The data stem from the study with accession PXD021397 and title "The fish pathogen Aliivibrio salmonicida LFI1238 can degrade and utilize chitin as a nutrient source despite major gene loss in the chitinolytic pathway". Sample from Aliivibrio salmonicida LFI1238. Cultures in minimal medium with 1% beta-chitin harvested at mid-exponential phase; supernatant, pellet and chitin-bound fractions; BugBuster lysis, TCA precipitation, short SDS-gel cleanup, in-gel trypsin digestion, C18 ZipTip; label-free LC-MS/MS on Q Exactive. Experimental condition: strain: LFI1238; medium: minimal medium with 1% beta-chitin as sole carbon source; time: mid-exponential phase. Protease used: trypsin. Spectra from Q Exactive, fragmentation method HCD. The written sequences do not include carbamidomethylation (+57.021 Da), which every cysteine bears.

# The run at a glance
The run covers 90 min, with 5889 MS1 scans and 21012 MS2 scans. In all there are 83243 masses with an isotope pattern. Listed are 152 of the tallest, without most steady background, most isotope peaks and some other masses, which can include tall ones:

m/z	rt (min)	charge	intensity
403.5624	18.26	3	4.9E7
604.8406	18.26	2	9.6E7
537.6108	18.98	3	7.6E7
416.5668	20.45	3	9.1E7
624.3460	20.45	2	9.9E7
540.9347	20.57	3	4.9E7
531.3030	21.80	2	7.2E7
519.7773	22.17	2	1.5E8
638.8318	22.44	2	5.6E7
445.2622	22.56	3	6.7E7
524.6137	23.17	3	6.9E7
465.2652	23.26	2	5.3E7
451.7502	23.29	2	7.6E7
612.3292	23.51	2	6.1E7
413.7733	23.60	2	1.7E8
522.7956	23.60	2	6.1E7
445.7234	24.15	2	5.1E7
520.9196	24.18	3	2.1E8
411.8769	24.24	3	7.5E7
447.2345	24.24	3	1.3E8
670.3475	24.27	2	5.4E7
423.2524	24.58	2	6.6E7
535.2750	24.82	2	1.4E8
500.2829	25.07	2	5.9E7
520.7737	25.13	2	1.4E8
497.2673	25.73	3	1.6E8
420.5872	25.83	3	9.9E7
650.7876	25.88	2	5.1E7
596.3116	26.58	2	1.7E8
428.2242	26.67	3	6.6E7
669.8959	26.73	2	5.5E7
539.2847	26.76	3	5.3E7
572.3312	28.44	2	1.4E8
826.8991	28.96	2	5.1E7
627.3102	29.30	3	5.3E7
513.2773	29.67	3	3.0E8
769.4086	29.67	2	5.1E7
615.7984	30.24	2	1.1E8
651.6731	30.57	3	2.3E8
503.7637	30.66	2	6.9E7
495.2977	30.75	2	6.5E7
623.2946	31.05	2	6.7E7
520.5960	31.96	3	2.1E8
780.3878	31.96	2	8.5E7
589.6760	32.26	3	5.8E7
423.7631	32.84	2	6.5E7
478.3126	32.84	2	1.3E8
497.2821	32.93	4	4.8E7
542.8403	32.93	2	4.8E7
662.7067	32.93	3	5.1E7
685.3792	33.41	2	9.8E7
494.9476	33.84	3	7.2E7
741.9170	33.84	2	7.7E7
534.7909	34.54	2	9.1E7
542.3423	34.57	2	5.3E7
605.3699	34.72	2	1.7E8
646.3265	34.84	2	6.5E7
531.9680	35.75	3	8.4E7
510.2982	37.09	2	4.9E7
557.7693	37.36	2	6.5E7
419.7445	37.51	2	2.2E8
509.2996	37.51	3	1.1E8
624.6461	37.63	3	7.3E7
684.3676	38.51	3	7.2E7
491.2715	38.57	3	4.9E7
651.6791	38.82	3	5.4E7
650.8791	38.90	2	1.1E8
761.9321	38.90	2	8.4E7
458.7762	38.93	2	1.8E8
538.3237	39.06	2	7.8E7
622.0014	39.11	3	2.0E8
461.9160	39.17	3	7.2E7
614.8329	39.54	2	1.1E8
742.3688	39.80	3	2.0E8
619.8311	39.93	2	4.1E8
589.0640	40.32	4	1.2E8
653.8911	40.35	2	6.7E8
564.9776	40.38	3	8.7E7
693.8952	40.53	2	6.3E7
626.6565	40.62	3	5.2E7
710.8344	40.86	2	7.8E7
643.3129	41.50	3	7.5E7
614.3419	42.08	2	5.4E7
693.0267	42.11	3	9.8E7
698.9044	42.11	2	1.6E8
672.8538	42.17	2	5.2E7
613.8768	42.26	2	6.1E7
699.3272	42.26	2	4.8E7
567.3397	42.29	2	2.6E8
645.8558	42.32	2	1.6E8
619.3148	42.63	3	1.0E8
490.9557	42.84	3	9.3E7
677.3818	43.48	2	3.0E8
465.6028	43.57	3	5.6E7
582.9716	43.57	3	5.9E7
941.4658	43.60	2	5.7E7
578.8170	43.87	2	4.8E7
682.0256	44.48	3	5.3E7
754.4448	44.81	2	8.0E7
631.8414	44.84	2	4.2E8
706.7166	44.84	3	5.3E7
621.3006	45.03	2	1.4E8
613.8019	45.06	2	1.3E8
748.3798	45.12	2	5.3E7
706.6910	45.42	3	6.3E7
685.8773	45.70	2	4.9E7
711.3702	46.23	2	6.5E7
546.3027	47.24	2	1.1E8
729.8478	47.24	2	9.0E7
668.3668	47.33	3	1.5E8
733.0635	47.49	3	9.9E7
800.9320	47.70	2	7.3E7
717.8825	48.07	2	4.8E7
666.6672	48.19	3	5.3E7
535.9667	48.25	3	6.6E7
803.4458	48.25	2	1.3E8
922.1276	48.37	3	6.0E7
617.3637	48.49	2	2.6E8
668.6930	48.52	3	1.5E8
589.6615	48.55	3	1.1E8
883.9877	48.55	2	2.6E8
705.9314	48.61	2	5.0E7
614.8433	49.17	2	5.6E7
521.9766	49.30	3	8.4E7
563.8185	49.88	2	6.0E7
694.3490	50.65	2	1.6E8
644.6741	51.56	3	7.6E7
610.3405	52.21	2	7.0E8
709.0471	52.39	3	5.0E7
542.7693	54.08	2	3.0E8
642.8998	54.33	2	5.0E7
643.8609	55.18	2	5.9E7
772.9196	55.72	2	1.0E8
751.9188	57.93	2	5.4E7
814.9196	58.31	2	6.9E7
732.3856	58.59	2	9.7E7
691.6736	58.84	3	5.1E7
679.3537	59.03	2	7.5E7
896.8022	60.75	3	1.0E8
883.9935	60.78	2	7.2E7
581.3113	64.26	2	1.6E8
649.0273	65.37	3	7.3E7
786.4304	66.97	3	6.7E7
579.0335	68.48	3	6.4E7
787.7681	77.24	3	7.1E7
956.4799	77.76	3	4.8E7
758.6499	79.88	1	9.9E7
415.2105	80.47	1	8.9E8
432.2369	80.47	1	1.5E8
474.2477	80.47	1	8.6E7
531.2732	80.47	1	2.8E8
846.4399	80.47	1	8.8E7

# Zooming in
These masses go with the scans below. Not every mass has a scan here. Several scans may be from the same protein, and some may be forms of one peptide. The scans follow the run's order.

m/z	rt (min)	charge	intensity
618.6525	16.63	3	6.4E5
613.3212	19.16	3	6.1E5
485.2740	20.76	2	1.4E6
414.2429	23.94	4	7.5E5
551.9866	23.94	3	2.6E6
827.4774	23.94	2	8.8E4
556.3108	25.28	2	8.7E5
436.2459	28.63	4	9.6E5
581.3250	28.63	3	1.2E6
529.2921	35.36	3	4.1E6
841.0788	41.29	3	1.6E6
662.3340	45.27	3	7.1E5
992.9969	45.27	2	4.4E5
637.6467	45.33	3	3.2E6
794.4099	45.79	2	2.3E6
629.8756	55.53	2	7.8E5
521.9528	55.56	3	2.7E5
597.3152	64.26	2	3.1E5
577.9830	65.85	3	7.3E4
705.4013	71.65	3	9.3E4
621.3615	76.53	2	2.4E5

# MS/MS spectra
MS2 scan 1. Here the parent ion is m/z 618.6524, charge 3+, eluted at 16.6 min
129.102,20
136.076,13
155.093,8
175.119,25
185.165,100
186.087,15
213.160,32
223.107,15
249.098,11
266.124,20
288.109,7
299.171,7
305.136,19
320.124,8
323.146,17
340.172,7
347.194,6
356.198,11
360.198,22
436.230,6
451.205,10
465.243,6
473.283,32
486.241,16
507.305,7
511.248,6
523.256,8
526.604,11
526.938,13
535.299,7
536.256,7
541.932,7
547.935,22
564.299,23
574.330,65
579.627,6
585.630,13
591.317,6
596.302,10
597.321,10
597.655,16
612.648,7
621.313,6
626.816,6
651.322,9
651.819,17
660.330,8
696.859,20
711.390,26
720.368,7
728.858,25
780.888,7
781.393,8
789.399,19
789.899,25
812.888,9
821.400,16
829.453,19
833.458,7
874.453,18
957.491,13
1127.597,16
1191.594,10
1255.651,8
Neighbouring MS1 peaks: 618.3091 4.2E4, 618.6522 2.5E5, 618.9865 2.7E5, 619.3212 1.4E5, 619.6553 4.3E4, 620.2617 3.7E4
Peptide: VIGQHQGLM(+15.99)YHTLGQR
Estimated probability: 99%
Alternative assignments: none
Explained peaks: 136.076 [Y immonium]; 175.119 [y1]; 185.165 [a2]; 186.087 [int GQ]; 213.160 [b2]; 266.124 [int QH]; 299.171 [int IGQ]; 323.146 [int GQH]; 347.194 [y6-H2O²⁺]; 356.198 [y6²⁺]; 360.198 [y3]; 436.230 [int IGQH]; 451.205 [int GQHQ]; 473.283 [y4]; 507.305 [a5]; 511.248 [y8²⁺]; 535.299 [b5]; 547.935 [y14³⁺]; 564.299 [y10-CH4SO²⁺]; 574.330 [y5]; 585.630 [y15³⁺]; 596.302 [y10²⁺]; 597.321 [prec-CH4SO³⁺]; 597.655 [prec-CH4SO³⁺ isotope]; 612.648 [prec-H2O³⁺]; 651.322 [y11-H2O²⁺]; 651.819 [y11-NH3²⁺]; 660.330 [y11²⁺]; 696.859 [y12-CH4SO²⁺]; 711.390 [y6]; 728.858 [y12²⁺]; 789.399 [y14-CH4SO²⁺]; 789.899 [y14-CH4SO²⁺ isotope]; 812.888 [y14-NH3²⁺]; 821.400 [y14²⁺]; 833.458 [b8]; 874.453 [y7]; 957.491 [y8-CH4SO]; 1127.597 [y10-CH4SO]; 1191.594 [y10]; 1255.651 [y11-CH4SO]

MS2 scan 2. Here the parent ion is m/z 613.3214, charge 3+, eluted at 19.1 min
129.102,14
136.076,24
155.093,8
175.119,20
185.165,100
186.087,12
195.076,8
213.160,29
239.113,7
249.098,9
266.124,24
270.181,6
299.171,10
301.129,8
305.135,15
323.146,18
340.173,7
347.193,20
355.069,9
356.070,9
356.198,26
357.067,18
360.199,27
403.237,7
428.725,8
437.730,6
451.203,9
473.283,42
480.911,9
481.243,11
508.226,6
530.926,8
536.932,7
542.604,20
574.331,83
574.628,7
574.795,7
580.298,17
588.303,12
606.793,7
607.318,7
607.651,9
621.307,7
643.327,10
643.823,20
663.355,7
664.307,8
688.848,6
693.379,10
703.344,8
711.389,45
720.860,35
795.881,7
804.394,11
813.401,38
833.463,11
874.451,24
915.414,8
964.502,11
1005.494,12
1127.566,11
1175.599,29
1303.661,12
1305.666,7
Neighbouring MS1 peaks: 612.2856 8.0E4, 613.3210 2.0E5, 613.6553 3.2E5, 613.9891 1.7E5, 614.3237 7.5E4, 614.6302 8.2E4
Compared with scan 1, this peptide measures about 15.99 Da lighter. The peaks in common include that scan's b8, y1, y3, y4, y5, y6, y6²⁺ and y7. Moved by the same mass, divided by the ion's charge: scan 1's y10 to 1175.599, y10²⁺ to 588.303, y12²⁺ to 720.860, y14²⁺ to 813.401, y14³⁺ to 542.604.
Peptide: VIGQHQGLMYHTLGQR
Estimated probability: 99%
Alternative assignments: none
Explained peaks: 136.076 [Y immonium]; 175.119 [y1]; 185.165 [a2]; 186.087 [int GQ]; 213.160 [b2]; 239.113 [int HT]; 266.124 [int QH]; 270.181 [b3]; 299.171 [int IGQ]; 301.129 [int YH]; 323.146 [int GQH]; 347.193 [y6-H2O²⁺]; 356.198 [y6²⁺]; 360.199 [y3]; 428.725 [y7-H2O²⁺]; 437.730 [y7²⁺]; 451.203 [int GQHQ]; 473.283 [y4]; 542.604 [y14³⁺]; 574.331 [y5]; 580.298 [y15³⁺]; 588.303 [y10²⁺]; 607.318 [prec-H2O³⁺]; 607.651 [prec-NH3³⁺]; 643.327 [y11-H2O²⁺]; 643.823 [y11-NH3²⁺]; 663.355 [b6]; 693.379 [y6-H2O]; 711.389 [y6]; 720.860 [y12²⁺]; 804.394 [y14-H2O²⁺]; 813.401 [y14²⁺]; 833.463 [b8]; 874.451 [y7]; 964.502 [b9]; 1005.494 [y8]; 1127.566 [b10]; 1175.599 [y10]; 1303.661 [y11]

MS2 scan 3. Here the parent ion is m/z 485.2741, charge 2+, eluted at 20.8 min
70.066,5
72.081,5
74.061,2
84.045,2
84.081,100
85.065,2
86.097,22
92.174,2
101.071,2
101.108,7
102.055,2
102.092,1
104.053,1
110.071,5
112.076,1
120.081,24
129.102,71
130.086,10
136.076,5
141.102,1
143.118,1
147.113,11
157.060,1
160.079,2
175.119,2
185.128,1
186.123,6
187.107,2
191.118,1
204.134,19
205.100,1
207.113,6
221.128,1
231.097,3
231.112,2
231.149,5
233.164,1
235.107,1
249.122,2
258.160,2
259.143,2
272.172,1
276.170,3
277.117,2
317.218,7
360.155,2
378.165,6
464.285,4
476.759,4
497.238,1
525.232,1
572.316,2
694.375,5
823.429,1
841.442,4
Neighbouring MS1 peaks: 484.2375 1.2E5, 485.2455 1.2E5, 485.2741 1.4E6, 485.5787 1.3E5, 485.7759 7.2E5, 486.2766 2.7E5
Peptide: KFTEFLGK
Estimated probability: 99%
Alternative assignments: none
Explained peaks: 74.061 [T immonium]; 84.045 [E-H2O immonium]; 84.081 [K-NH3 immonium]; 86.097 [L/I immonium]; 101.108 [a1]; 102.055 [E immonium]; 120.081 [F immonium]; 129.102 [y1-H2O]; 130.086 [y1-NH3]; 147.113 [y1]; 186.123 [y2-H2O]; 187.107 [y2-NH3]; 204.134 [y2]; 258.160 [b2-H2O]; 259.143 [b2-NH3]; 276.170 [b2]; 317.218 [y3]; 360.155 [int FTE-H2O]; 378.165 [int FTE]; 464.285 [y4]; 476.759 [prec-NH3²⁺]; 525.232 [int FTEF]; 694.375 [y6]; 823.429 [b7]; 841.442 [y7]

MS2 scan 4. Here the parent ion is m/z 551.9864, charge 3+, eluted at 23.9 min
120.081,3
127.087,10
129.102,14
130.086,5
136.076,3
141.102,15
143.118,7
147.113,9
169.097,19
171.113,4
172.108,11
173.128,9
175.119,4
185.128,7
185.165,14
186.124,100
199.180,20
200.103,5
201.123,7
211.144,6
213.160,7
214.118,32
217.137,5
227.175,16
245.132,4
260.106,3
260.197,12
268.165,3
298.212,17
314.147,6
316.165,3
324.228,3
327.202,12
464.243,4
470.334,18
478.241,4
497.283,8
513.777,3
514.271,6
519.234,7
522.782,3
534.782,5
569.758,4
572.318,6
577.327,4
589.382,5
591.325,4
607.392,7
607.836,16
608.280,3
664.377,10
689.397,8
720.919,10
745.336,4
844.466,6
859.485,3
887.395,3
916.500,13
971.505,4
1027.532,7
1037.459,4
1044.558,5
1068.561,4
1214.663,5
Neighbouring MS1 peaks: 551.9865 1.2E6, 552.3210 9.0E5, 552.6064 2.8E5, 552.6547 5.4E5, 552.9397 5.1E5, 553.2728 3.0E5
Peptide: NVLIAVQGHDHPLLK
Estimated probability: 99%
Alternative assignments: none
Explained peaks: 129.102 [y1-H2O]; 130.086 [y1-NH3]; 143.118 [int AV-CO]; 147.113 [y1]; 171.113 [int AV]; 185.128 [int IA]; 185.165 [int VL-CO]; 186.124 [a2]; 199.180 [int LI-CO]; 211.144 [int PL]; 213.160 [int VL]; 214.118 [b2]; 227.175 [int LI]; 260.197 [y2]; 298.212 [int LIA]; 324.228 [int PLL]; 327.202 [b3]; 470.334 [y4]; 513.777 [y9-H2O²⁺]; 514.271 [y9-NH3²⁺]; 522.782 [y9²⁺]; 572.318 [y10²⁺]; 607.392 [y5]; 607.836 [y11²⁺]; 664.377 [y12²⁺]; 720.919 [y13²⁺]; 859.485 [y7]; 916.500 [y8]; 1027.532 [y9-NH3]; 1044.558 [y9]; 1214.663 [y11]

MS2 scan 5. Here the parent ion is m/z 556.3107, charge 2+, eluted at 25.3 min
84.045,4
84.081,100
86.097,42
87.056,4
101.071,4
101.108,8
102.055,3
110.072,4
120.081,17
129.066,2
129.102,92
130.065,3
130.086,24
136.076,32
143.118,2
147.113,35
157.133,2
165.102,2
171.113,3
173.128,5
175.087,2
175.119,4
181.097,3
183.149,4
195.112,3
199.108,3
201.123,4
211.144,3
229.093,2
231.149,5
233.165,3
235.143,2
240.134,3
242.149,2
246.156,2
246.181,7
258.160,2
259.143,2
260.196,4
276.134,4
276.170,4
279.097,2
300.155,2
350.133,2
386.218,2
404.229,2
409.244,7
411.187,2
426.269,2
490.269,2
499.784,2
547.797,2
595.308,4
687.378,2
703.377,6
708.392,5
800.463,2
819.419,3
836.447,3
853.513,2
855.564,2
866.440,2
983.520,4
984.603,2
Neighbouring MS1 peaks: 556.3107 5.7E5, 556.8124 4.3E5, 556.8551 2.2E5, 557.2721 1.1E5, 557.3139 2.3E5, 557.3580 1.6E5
Peptide: KFQLADYVK
Estimated probability: 99%
Alternative assignments: none
Explained peaks: 84.045 [Q-NH3 immonium]; 84.081 [K-NH3 immonium]; 86.097 [L/I immonium]; 101.071 [Q immonium]; 101.108 [a1]; 120.081 [F immonium]; 129.102 [y1-H2O]; 130.086 [y1-NH3]; 136.076 [Y immonium]; 147.113 [y1]; 242.149 [int QL]; 246.181 [y2]; 258.160 [b2-H2O]; 259.143 [b2-NH3]; 276.134 [int FQ]; 276.170 [b2]; 279.097 [int DY]; 300.155 [int LAD]; 350.133 [int ADY]; 386.218 [b3-H2O]; 404.229 [b3]; 409.244 [y3]; 547.797 [prec-NH3²⁺]; 595.308 [y5]; 703.377 [b6]; 708.392 [y6]; 819.419 [y7-NH3]; 836.447 [y7]; 866.440 [b7]; 983.520 [y8]

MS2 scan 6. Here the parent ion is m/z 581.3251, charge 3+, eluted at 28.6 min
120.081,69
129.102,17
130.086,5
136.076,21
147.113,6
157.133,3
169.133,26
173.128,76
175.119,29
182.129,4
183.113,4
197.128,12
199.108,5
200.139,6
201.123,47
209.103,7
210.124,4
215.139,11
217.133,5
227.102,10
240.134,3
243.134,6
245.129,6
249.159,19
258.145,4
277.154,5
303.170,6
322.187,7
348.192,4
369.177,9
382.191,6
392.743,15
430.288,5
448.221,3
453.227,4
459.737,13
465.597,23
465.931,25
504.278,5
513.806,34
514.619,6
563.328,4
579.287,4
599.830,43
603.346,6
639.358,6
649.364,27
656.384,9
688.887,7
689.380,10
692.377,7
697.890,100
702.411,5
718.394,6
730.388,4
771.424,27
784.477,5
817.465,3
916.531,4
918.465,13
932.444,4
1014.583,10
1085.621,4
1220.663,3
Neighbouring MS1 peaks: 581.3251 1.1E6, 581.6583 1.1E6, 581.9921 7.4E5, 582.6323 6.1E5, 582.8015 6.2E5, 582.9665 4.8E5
Peptide: SLFPVGDLEKPEVRR
Estimated probability: 99%
Alternative assignments: none
Explained peaks: 120.081 [F immonium]; 169.133 [int PV-CO]; 173.128 [a2]; 175.119 [y1]; 183.113 [b2-H2O]; 197.128 [int PV]; 199.108 [int PE-CO]; 201.123 [b2]; 215.139 [int LE-CO]; 217.133 [int FP-CO]; 227.102 [int PE]; 240.134 [int EK-H2O]; 243.134 [int LE]; 245.129 [int FP]; 258.145 [int EK]; 348.192 [b3]; 369.177 [int PVGD]; 392.743 [y6²⁺]; 430.288 [y3]; 465.597 [y12³⁺]; 465.931 [y12³⁺ isotope]; 513.806 [y8²⁺]; 514.619 [y13³⁺]; 599.830 [y10²⁺]; 639.358 [y5-NH3]; 649.364 [y11²⁺]; 656.384 [y5]; 688.887 [y12-H2O²⁺]; 689.380 [y12-NH3²⁺]; 697.890 [y12²⁺]; 771.424 [y13²⁺]; 784.477 [y6]

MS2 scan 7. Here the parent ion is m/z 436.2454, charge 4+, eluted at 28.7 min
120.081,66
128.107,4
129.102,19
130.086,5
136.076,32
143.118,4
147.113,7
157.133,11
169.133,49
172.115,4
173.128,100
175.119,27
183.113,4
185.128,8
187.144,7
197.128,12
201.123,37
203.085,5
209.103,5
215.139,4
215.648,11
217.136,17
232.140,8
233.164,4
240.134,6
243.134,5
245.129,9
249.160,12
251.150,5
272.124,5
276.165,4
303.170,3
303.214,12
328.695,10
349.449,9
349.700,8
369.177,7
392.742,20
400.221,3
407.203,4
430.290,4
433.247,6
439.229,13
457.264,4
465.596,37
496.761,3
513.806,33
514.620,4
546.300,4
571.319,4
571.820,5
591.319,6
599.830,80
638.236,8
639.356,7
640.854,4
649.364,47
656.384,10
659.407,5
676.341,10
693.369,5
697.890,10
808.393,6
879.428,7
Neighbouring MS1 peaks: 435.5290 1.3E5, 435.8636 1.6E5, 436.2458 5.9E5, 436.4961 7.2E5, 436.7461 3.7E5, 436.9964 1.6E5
The same neutral mass as scan 6, in a different charge state and at about the same time. Shared peaks include scan 6's y5, y6²⁺, y8²⁺, y10²⁺, y11²⁺, y12²⁺, y12³⁺ and y13³⁺.
Peptide: SLFPVGDLEKPEVRR
Estimated probability: 99%
Alternative assignments: none
Explained peaks: 120.081 [F immonium]; 169.133 [int PV-CO]; 173.128 [a2]; 175.119 [y1]; 183.113 [b2-H2O]; 197.128 [int PV]; 201.123 [b2]; 215.139 [int LE-CO]; 215.648 [y3²⁺]; 243.134 [int LE]; 245.129 [int FP]; 272.124 [int VGD]; 328.695 [y5²⁺]; 349.449 [y12⁴⁺]; 349.700 [y12⁴⁺ isotope]; 369.177 [int PVGD]; 392.742 [y6²⁺]; 400.221 [y10³⁺]; 430.290 [y3]; 433.247 [y11³⁺]; 457.264 [y7²⁺]; 465.596 [y12³⁺]; 513.806 [y8²⁺]; 514.620 [y13³⁺]; 571.319 [y9²⁺]; 571.820 [y9²⁺ isotope]; 591.319 [y10-NH3²⁺]; 599.830 [y10²⁺]; 639.356 [y5-NH3]; 640.854 [y11-NH3²⁺]; 649.364 [y11²⁺]; 656.384 [y5]; 697.890 [y12²⁺]

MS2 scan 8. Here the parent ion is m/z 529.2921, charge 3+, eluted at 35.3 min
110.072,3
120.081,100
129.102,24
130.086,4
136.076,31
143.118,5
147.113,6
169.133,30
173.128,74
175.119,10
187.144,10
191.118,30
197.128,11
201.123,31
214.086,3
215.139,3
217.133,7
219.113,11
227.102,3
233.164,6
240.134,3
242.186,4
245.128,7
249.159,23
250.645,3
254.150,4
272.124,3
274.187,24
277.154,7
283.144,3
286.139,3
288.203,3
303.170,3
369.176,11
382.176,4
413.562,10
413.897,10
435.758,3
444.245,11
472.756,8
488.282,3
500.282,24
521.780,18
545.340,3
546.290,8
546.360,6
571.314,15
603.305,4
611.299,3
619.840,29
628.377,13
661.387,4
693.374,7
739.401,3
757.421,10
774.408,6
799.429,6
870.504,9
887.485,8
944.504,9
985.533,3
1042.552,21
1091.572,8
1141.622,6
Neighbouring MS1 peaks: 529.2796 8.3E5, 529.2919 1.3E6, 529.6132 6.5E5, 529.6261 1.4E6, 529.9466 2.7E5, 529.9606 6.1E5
Compared with scan 7, this peptide measures about 156.10 Da lighter. Recurring here: that scan's b2 and y1. Moved by the same mass, divided by the ion's charge: that scan's y3 to 274.187 (y2 here), y5 to 500.282 (y4 here), y5²⁺ to 250.645 (y4²⁺ here), y8²⁺ to 435.758 (y7²⁺ here), y10²⁺ to 521.780 (y9²⁺ here).
Peptide: SLFPVGDLEKPEVR
Estimated probability: 99%
Alternative assignments: none
Explained peaks: 120.081 [F immonium]; 169.133 [int PV-CO]; 173.128 [a2]; 175.119 [y1]; 197.128 [int PV]; 201.123 [b2]; 217.133 [int FP-CO]; 227.102 [int PE]; 245.128 [int FP]; 250.645 [y4²⁺]; 254.150 [int PVG]; 272.124 [int VGD]; 274.187 [y2]; 286.139 [int GDL]; 369.176 [int PVGD]; 413.562 [y11³⁺]; 413.897 [y11³⁺ isotope]; 435.758 [y7²⁺]; 500.282 [y4]; 521.780 [y9²⁺]; 571.314 [y10²⁺]; 611.299 [int PVGDLE]; 619.840 [y11²⁺]; 628.377 [y5]; 693.374 [y12²⁺]; 757.421 [y6]; 870.504 [y7]; 985.533 [y8]; 1042.552 [y9]; 1141.622 [y10]
Further peaks fit a co-eluting peptide: AFYIFGPEDGTLKK (3+, m/z 529.28): 147.113 [y1]; 219.113 [b2]; 382.176 [b3]; 546.360 [y5]; 661.387 [y6]; 887.485 [y8]; 944.504 [y9]; 1091.572 [y10]

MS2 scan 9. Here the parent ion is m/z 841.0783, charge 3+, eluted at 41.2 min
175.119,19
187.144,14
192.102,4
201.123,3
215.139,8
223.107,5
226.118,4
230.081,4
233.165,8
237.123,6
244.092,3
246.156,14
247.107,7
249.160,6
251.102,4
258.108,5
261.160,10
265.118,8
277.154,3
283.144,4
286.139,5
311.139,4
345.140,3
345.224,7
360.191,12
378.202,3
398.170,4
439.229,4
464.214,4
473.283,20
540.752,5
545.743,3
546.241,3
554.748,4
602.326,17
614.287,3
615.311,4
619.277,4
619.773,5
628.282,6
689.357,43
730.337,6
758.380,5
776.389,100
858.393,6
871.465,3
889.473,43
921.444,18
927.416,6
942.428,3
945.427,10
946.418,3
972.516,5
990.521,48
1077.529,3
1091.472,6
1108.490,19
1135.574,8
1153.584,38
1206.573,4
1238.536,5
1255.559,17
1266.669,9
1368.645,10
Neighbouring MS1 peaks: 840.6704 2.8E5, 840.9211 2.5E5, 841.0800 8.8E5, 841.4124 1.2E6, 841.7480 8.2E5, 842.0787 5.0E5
Peptide: GLDSNKDQSYFLYTLSSEQVAR
Estimated probability: 99%
Alternative assignments: none
Explained peaks: 175.119 [y1]; 187.144 [int TL-CO]; 201.123 [int LS]; 215.139 [int TL]; 223.107 [int SY-CO]; 233.165 [int FL-CO]; 237.123 [int YT-CO]; 244.092 [int DQ]; 246.156 [y2]; 247.107 [int YT-H2O]; 249.160 [int LY-CO]; 251.102 [int SY]; 258.108 [int EQ]; 261.160 [int FL]; 265.118 [int YT]; 277.154 [int LY]; 283.144 [int YF-CO]; 286.139 [b3]; 311.139 [int YF]; 345.140 [int SEQ]; 345.224 [y3]; 360.191 [int LYT-H2O]; 378.202 [int LYT]; 398.170 [int SYF]; 464.214 [b9-H2O²⁺]; 473.283 [y4]; 545.743 [b10-H2O²⁺]; 546.241 [b10-H2O²⁺ isotope]; 554.748 [b10²⁺]; 602.326 [y5]; 615.311 [b6]; 619.277 [b11-H2O²⁺]; 619.773 [b11-NH3²⁺]; 628.282 [b11²⁺]; 689.357 [y6]; 730.337 [b7]; 758.380 [y7-H2O]; 776.389 [y7]; 858.393 [b8]; 871.465 [y8-H2O]; 889.473 [y8]; 927.416 [b9-H2O]; 945.427 [b9]; 972.516 [y9-H2O]; 990.521 [y9]; 1091.472 [b10-NH3]; 1108.490 [b10]; 1135.574 [y10-H2O]; 1153.584 [y10]; 1238.536 [b11-NH3]; 1255.559 [b11]; 1266.669 [y11]; 1368.645 [b12]

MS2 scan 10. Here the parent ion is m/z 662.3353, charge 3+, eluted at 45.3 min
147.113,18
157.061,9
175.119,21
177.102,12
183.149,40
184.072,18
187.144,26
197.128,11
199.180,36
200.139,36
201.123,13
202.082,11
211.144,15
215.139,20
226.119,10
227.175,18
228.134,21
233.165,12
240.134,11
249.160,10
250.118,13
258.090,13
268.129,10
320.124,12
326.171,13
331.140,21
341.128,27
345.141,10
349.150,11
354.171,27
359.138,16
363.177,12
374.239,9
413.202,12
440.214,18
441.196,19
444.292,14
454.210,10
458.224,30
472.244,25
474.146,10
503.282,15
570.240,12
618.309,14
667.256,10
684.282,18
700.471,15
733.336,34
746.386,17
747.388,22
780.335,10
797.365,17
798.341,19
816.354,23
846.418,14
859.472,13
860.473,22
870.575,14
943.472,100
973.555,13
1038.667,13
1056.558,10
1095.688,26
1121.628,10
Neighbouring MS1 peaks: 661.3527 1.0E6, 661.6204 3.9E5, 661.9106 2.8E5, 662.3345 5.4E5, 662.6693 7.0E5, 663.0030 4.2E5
Peptide: QTDIPCTIIPIDDENIK
Estimated probability: 99%
Alternative assignments: none
Explained peaks: 147.113 [y1]; 326.171 [int DIP]; 341.128 [int PCT-H2O]; 345.141 [b3]; 359.138 [int PCT]; 374.239 [y3]; 440.214 [b4-H2O]; 441.196 [b4-NH3]; 458.224 [b4]; 472.244 [y8²⁺]; 474.146 [int DDEN]; 503.282 [y4]; 570.240 [int PIDDE]; 618.309 [y5]; 684.282 [int PIDDEN]; 733.336 [y6]; 798.341 [b7-H2O]; 816.354 [b7]; 846.418 [y7]; 943.472 [y8]; 1056.558 [y9]

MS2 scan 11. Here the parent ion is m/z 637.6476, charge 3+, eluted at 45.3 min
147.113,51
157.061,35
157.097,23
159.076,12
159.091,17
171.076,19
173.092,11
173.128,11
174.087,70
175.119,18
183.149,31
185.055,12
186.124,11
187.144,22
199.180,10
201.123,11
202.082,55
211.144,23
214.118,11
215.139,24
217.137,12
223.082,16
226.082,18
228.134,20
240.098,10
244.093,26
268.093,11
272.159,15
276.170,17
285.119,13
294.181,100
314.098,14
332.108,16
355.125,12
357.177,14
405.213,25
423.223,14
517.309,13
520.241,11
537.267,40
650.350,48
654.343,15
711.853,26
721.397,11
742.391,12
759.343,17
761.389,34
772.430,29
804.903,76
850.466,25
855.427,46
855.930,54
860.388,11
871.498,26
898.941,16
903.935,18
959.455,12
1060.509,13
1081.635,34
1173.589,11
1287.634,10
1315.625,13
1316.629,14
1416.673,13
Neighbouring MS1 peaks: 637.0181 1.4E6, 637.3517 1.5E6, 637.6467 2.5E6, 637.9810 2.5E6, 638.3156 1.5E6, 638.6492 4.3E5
Peptide: no peptide assigned

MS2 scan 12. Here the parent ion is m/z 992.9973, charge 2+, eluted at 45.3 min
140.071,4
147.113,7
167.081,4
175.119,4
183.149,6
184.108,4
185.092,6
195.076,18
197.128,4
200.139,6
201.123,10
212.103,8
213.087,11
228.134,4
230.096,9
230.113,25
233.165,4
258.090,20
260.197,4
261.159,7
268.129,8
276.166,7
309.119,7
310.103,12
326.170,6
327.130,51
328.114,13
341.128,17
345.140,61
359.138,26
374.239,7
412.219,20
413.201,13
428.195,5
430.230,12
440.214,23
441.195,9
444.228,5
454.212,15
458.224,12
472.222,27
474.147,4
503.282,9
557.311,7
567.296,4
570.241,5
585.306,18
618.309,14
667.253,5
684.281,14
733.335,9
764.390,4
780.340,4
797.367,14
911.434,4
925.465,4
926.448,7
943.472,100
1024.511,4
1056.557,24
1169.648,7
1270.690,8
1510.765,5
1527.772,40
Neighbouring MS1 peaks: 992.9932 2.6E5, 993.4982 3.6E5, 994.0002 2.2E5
Same neutral mass as scan 10, at another charge and at about the same time. Recurring here: scan 10's b4, y1, y3, y4, y5, y6, y8 and y9.
Peptide: QTDIPCTIIPIDDENIK
Estimated probability: 99%
Alternative assignments: none
Explained peaks: 147.113 [y1]; 200.139 [int NI-CO]; 212.103 [b2-H2O]; 213.087 [b2-NH3]; 228.134 [int NI]; 230.096 [int PC-CO]; 230.113 [b2]; 258.090 [int PC]; 260.197 [y2]; 326.170 [int DIP]; 327.130 [b3-H2O]; 328.114 [b3-NH3]; 341.128 [int PCT-H2O]; 345.140 [b3]; 359.138 [int PCT]; 374.239 [y3]; 430.230 [a4]; 440.214 [b4-H2O]; 441.195 [b4-NH3]; 458.224 [b4]; 472.222 [int IPCT]; 474.147 [int DDEN]; 503.282 [y4]; 570.241 [int PIDDE]; 585.306 [int PCTII]; 618.309 [y5]; 684.281 [int PIDDEN]; 733.335 [y6]; 764.390 [y13²⁺]; 911.434 [b8-H2O]; 925.465 [y8-H2O]; 926.448 [y8-NH3]; 943.472 [y8]; 1024.511 [b9-H2O]; 1056.557 [y9]; 1169.648 [y10]; 1270.690 [y11]; 1527.772 [y13]

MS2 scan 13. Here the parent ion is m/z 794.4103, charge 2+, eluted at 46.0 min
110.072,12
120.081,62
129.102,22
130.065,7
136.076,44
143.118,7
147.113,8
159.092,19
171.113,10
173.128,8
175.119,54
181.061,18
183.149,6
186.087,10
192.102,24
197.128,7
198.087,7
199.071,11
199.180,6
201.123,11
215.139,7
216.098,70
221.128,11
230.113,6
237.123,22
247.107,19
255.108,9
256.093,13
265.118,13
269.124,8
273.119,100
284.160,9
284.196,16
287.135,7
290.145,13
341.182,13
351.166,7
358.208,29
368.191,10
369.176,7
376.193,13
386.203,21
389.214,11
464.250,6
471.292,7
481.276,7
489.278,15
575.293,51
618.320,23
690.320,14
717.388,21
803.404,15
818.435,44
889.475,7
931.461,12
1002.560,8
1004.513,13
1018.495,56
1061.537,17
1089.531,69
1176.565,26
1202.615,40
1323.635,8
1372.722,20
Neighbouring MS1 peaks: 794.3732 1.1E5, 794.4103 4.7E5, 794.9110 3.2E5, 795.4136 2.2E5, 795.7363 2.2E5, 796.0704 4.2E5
Peptide: SQGLLASQLDWVDR
Estimated probability: 99%
Alternative assignments: none
Explained peaks: 143.118 [int GL-CO]; 159.092 [W immonium]; 171.113 [int GL]; 175.119 [y1]; 186.087 [int QG]; 198.087 [b2-H2O]; 199.071 [b2-NH3]; 216.098 [b2]; 255.108 [b3-H2O]; 256.093 [b3-NH3]; 269.124 [int ASQ-H2O]; 273.119 [b3]; 284.196 [int GLL]; 287.135 [int ASQ]; 290.145 [y2]; 358.208 [a4]; 368.191 [b4-H2O]; 369.176 [b4-NH3]; 386.203 [b4]; 389.214 [y3]; 481.276 [b5-H2O]; 575.293 [y4]; 690.320 [y5]; 803.404 [y6]; 931.461 [y7]; 1018.495 [y8]; 1089.531 [y9]; 1202.615 [y10]; 1372.722 [y12]

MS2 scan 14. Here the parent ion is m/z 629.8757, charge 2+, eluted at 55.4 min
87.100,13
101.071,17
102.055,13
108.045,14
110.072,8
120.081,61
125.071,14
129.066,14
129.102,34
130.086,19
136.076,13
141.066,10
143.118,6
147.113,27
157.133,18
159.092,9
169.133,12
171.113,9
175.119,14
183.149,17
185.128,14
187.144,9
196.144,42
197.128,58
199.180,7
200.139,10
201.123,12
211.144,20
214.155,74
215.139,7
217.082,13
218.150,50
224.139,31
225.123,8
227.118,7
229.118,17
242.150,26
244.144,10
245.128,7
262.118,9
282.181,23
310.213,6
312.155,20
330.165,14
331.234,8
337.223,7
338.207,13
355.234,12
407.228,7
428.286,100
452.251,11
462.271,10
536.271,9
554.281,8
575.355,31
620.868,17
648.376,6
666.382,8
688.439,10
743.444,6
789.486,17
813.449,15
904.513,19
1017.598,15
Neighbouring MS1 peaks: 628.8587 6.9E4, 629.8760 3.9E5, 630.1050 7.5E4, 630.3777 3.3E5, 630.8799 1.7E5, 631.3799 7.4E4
Peptide: QLLDTLFPLAK
Estimated probability: 99%
Alternative assignments: none
Explained peaks: 101.071 [a1]; 120.081 [F immonium]; 129.102 [y1-H2O]; 130.086 [y1-NH3]; 147.113 [y1]; 157.133 [int LA-CO]; 183.149 [int PL-CO]; 185.128 [int LA]; 187.144 [int TL-CO]; 197.128 [int TL-H2O]; 200.139 [y2-H2O]; 201.123 [y2-NH3]; 211.144 [int PL]; 214.155 [a2]; 215.139 [int TL]; 217.082 [int DT]; 218.150 [y2]; 224.139 [b2-H2O]; 225.123 [b2-NH3]; 229.118 [int LD]; 242.150 [b2]; 245.128 [int FP]; 282.181 [int PLA]; 312.155 [int LDT-H2O]; 330.165 [int LDT]; 331.234 [y3]; 337.223 [b3-H2O]; 338.207 [b3-NH3]; 355.234 [b3]; 428.286 [y4]; 452.251 [b4-H2O]; 554.281 [b5-NH3]; 575.355 [y5]; 620.868 [prec-H2O²⁺]; 666.382 [b6-H2O]; 688.439 [y6]; 789.486 [y7]; 813.449 [b7-H2O]; 904.513 [y8]; 1017.598 [y9]

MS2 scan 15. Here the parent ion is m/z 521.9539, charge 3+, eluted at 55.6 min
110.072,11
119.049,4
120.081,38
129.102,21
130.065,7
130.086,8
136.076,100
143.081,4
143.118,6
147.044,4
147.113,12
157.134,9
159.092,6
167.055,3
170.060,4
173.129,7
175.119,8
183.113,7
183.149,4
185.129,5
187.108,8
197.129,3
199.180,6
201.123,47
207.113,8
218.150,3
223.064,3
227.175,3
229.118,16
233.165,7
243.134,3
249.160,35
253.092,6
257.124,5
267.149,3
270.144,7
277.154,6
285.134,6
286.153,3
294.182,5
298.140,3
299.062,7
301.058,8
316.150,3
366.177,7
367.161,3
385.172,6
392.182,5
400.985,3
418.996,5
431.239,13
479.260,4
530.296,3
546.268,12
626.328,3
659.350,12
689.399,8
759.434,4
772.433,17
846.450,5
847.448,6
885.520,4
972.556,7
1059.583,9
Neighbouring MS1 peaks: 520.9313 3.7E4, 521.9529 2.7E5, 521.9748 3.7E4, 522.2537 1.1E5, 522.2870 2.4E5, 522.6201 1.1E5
Peptide: YLDISSILLDHFK
Estimated probability: 99%
Alternative assignments: none
Explained peaks: 110.072 [H immonium]; 120.081 [F immonium]; 129.102 [y1-H2O]; 130.086 [y1-NH3]; 136.076 [Y immonium]; 147.113 [y1]; 173.129 [int IS-CO]; 183.113 [int IS-H2O]; 199.180 [int IL-CO]; 201.123 [int IS]; 227.175 [int IL]; 229.118 [int LD]; 249.160 [a2]; 253.092 [int DH]; 277.154 [b2]; 285.134 [int HF]; 294.182 [y2]; 298.140 [int DIS-H2O]; 316.150 [int DIS]; 366.177 [int LDH]; 392.182 [b3]; 431.239 [y3]; 479.260 [int LLDH]; 530.296 [y9²⁺]; 546.268 [y4]; 659.350 [y5]; 772.433 [y6]; 885.520 [y7]; 972.556 [y8]; 1059.583 [y9]

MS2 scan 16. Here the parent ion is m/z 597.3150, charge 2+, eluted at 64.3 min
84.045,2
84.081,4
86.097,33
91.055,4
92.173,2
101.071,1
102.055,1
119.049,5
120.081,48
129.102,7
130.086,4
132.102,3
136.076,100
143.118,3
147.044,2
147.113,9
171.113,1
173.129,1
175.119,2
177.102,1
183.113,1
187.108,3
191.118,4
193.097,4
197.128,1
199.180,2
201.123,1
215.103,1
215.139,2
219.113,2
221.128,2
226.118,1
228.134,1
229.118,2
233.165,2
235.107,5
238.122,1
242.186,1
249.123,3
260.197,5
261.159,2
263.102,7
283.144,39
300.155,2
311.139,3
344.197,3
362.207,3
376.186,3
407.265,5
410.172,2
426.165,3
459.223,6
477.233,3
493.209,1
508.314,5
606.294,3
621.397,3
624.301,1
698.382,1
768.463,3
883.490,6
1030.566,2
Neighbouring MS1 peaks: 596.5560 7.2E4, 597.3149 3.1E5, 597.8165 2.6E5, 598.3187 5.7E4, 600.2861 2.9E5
Peptide: YFDFLTFLK
Estimated probability: 99%
Alternative assignments: none
Explained peaks: 84.081 [K-NH3 immonium]; 86.097 [L/I immonium]; 120.081 [F immonium]; 129.102 [y1-H2O]; 130.086 [y1-NH3]; 136.076 [Y immonium]; 147.113 [y1]; 197.128 [int LT-H2O]; 215.139 [int LT]; 221.128 [int TF-CO]; 233.165 [int FL-CO]; 235.107 [int FD-CO]; 242.186 [y2-H2O]; 249.123 [int TF]; 260.197 [y2]; 261.159 [int FL]; 263.102 [int FD]; 283.144 [a2]; 311.139 [b2]; 344.197 [int FLT-H2O]; 362.207 [int FLT]; 376.186 [int DFL]; 407.265 [y3]; 410.172 [int FDF]; 426.165 [b3]; 477.233 [int DFLT]; 508.314 [y4]; 621.397 [y5]; 768.463 [y6]; 883.490 [y7]; 1030.566 [y8]

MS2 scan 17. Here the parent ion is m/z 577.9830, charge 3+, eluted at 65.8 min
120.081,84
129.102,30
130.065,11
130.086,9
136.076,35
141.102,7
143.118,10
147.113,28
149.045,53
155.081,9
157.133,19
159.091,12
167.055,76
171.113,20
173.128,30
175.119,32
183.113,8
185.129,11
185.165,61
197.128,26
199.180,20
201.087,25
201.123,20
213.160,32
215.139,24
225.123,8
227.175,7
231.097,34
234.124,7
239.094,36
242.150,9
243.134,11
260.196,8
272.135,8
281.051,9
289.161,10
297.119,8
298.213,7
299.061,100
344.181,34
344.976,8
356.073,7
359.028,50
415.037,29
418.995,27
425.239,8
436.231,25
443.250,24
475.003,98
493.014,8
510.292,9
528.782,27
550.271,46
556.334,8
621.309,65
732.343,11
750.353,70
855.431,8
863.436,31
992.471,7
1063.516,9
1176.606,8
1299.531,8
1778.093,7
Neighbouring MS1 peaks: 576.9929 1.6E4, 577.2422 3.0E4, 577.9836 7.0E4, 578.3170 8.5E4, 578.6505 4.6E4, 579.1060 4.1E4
Peptide: IVTEILAEIEANFNR
Estimated probability: 99%
Alternative assignments: none
Explained peaks: 120.081 [F immonium]; 175.119 [y1]; 185.165 [a2]; 213.160 [b2]; 272.135 [y2-NH3]; 289.161 [y2]; 298.213 [int ILA]; 344.181 [int TEI]; 425.239 [b4-H2O]; 436.231 [y3]; 443.250 [b4]; 550.271 [y4]; 556.334 [b5]; 621.309 [y5]; 732.343 [y6-H2O]; 750.353 [y6]; 863.436 [y7]; 992.471 [y8]; 1063.516 [y9]; 1176.606 [y10]

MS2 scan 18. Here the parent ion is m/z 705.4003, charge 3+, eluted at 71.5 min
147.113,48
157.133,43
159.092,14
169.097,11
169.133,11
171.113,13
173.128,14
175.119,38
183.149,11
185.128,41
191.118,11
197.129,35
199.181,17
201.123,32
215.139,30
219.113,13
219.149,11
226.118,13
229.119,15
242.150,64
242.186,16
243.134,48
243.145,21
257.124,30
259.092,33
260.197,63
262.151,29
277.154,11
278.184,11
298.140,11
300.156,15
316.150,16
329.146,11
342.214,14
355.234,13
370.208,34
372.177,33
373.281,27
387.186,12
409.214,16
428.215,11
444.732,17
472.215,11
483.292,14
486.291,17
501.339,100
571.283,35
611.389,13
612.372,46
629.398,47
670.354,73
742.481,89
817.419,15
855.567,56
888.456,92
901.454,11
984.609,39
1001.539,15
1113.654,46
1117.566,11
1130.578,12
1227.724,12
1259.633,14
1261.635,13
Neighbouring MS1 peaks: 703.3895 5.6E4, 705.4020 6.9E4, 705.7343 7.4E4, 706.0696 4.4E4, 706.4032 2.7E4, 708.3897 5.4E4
Peptide: NKNDVVFAIEELIQGAILK
Estimated probability: 99%
Alternative assignments: none
Explained peaks: 147.113 [y1]; 157.133 [int AI-CO]; 185.128 [int AI]; 191.118 [int FA-CO]; 215.139 [int IE-CO]; 219.113 [int FA]; 226.118 [b2-NH3]; 242.150 [int IQ]; 242.186 [y2-H2O]; 243.134 [int IE]; 243.145 [b2]; 257.124 [int QGA]; 259.092 [int EE]; 260.197 [y2]; 329.146 [int NDV]; 355.234 [int LIQ]; 370.208 [int IQGA]; 372.177 [int IEE]; 373.281 [y3]; 409.214 [b7²⁺]; 428.215 [int NDVV]; 444.732 [b8²⁺]; 472.215 [b4]; 501.339 [y5]; 571.283 [b5]; 612.372 [y6-NH3]; 629.398 [y6]; 670.354 [b6]; 742.481 [y7]; 817.419 [b7]; 855.567 [y8]; 888.456 [b8]; 984.609 [y9]; 1001.539 [b9]; 1113.654 [y10]; 1130.578 [b10]; 1259.633 [b11]

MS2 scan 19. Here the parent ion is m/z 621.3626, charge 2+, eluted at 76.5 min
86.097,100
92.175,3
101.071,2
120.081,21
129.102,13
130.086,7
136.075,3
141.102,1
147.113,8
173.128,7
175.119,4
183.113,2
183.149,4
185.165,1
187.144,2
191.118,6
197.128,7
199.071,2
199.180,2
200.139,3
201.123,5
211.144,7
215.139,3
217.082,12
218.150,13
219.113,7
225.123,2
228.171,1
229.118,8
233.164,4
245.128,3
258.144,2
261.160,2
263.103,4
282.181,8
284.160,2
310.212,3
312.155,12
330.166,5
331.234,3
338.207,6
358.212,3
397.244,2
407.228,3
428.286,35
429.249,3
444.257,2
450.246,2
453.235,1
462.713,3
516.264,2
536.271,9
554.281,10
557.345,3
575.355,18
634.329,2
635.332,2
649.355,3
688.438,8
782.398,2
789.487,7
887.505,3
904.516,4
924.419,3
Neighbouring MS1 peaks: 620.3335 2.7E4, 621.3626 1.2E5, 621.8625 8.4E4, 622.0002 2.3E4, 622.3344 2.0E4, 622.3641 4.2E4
Compared with scan 14, the neutral mass is about 17.03 Da lighter. Recurring here: that scan's y1, y2, y3, y4, y5, y6, y7 and y8. Moved by the same mass: that scan's b2 to 225.123, b3 to 338.207.
Peptide: (-17.03)-QLLDTLFPLAK
Estimated probability: 99%
Alternative assignments: none
Explained peaks: 86.097 [L/I immonium]; 101.071 [Q immonium]; 120.081 [F immonium]; 129.102 [y1-H2O]; 130.086 [y1-NH3]; 147.113 [y1]; 183.149 [int PL-CO]; 187.144 [int TL-CO]; 197.128 [a2]; 199.071 [int DT-H2O]; 200.139 [y2-H2O]; 201.123 [y2-NH3]; 211.144 [int PL]; 215.139 [int TL]; 217.082 [int DT]; 218.150 [y2]; 225.123 [b2]; 229.118 [int LD]; 233.164 [int LF-CO]; 245.128 [int FP]; 261.160 [int LF]; 282.181 [int PLA]; 310.212 [a3]; 312.155 [int LDT-H2O]; 330.166 [int LDT]; 331.234 [y3]; 338.207 [b3]; 358.212 [int LFP]; 428.286 [y4]; 429.249 [int FPLA]; 453.235 [b4]; 536.271 [b5-H2O]; 554.281 [b5]; 575.355 [y5]; 649.355 [b6-H2O]; 688.438 [y6]; 789.487 [y7]; 904.516 [y8]

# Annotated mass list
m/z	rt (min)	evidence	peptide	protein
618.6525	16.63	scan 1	VIGQHQGLM(+15.99)YHTLGQR	trmU
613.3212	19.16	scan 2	VIGQHQGLMYHTLGQR	trmU
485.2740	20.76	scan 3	KFTEFLGK	trmU
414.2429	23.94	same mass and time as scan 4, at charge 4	NVLIAVQGHDHPLLK	trmU
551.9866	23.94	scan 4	NVLIAVQGHDHPLLK	trmU
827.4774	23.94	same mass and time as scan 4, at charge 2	NVLIAVQGHDHPLLK	trmU
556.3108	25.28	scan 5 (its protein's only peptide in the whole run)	KFQLADYVK	ibpA (rests on one peptide)
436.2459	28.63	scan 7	SLFPVGDLEKPEVRR	trmU
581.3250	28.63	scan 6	SLFPVGDLEKPEVRR	trmU
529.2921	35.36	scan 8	SLFPVGDLEKPEVR	trmU
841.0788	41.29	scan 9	GLDSNKDQSYFLYTLSSEQVAR	trmU
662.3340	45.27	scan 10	QTDIPCTIIPIDDENIK	trmU
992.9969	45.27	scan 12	QTDIPCTIIPIDDENIK	trmU
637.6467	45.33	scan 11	not assigned	-
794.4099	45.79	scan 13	SQGLLASQLDWVDR	trmU
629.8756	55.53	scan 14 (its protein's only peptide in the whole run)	QLLDTLFPLAK	Malate synthase G alpha-beta insertion domain-containing protein (B6ER28) (rests on one peptide)
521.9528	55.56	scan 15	YLDISSILLDHFK	ABC transporter, ATP-binding domain (B6EKB2)
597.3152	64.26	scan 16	YFDFLTFLK	ABC transporter, ATP-binding domain (B6EKB2)
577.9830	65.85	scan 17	IVTEILAEIEANFNR	ABC transporter, ATP-binding domain (B6EKB2)
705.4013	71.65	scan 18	NKNDVVFAIEELIQGAILK	ABC transporter, ATP-binding domain (B6EKB2)
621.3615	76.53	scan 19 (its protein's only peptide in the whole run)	(-17.03)-QLLDTLFPLAK	Malate synthase G alpha-beta insertion domain-containing protein (B6ER28) (rests on one peptide)

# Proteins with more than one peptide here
- Scans 1, 2, 3, 4, 6, 7, 8, 9, 10, 12 and 13: 8 peptides of tRNA-specific 2-thiouridylase MnmA (trmU, B6EIL2). These scans cover residues 152-188, 213-220, 236-251, 279-307 and 324-340 of its 374 residues.
- Scans 15, 16, 17 and 18: 4 peptides of ABC transporter, ATP-binding domain (VSAL_I2482, B6EKB2). These scans cover residues 76-94, 166-180, 870-882 and 937-945 of its 976 residues.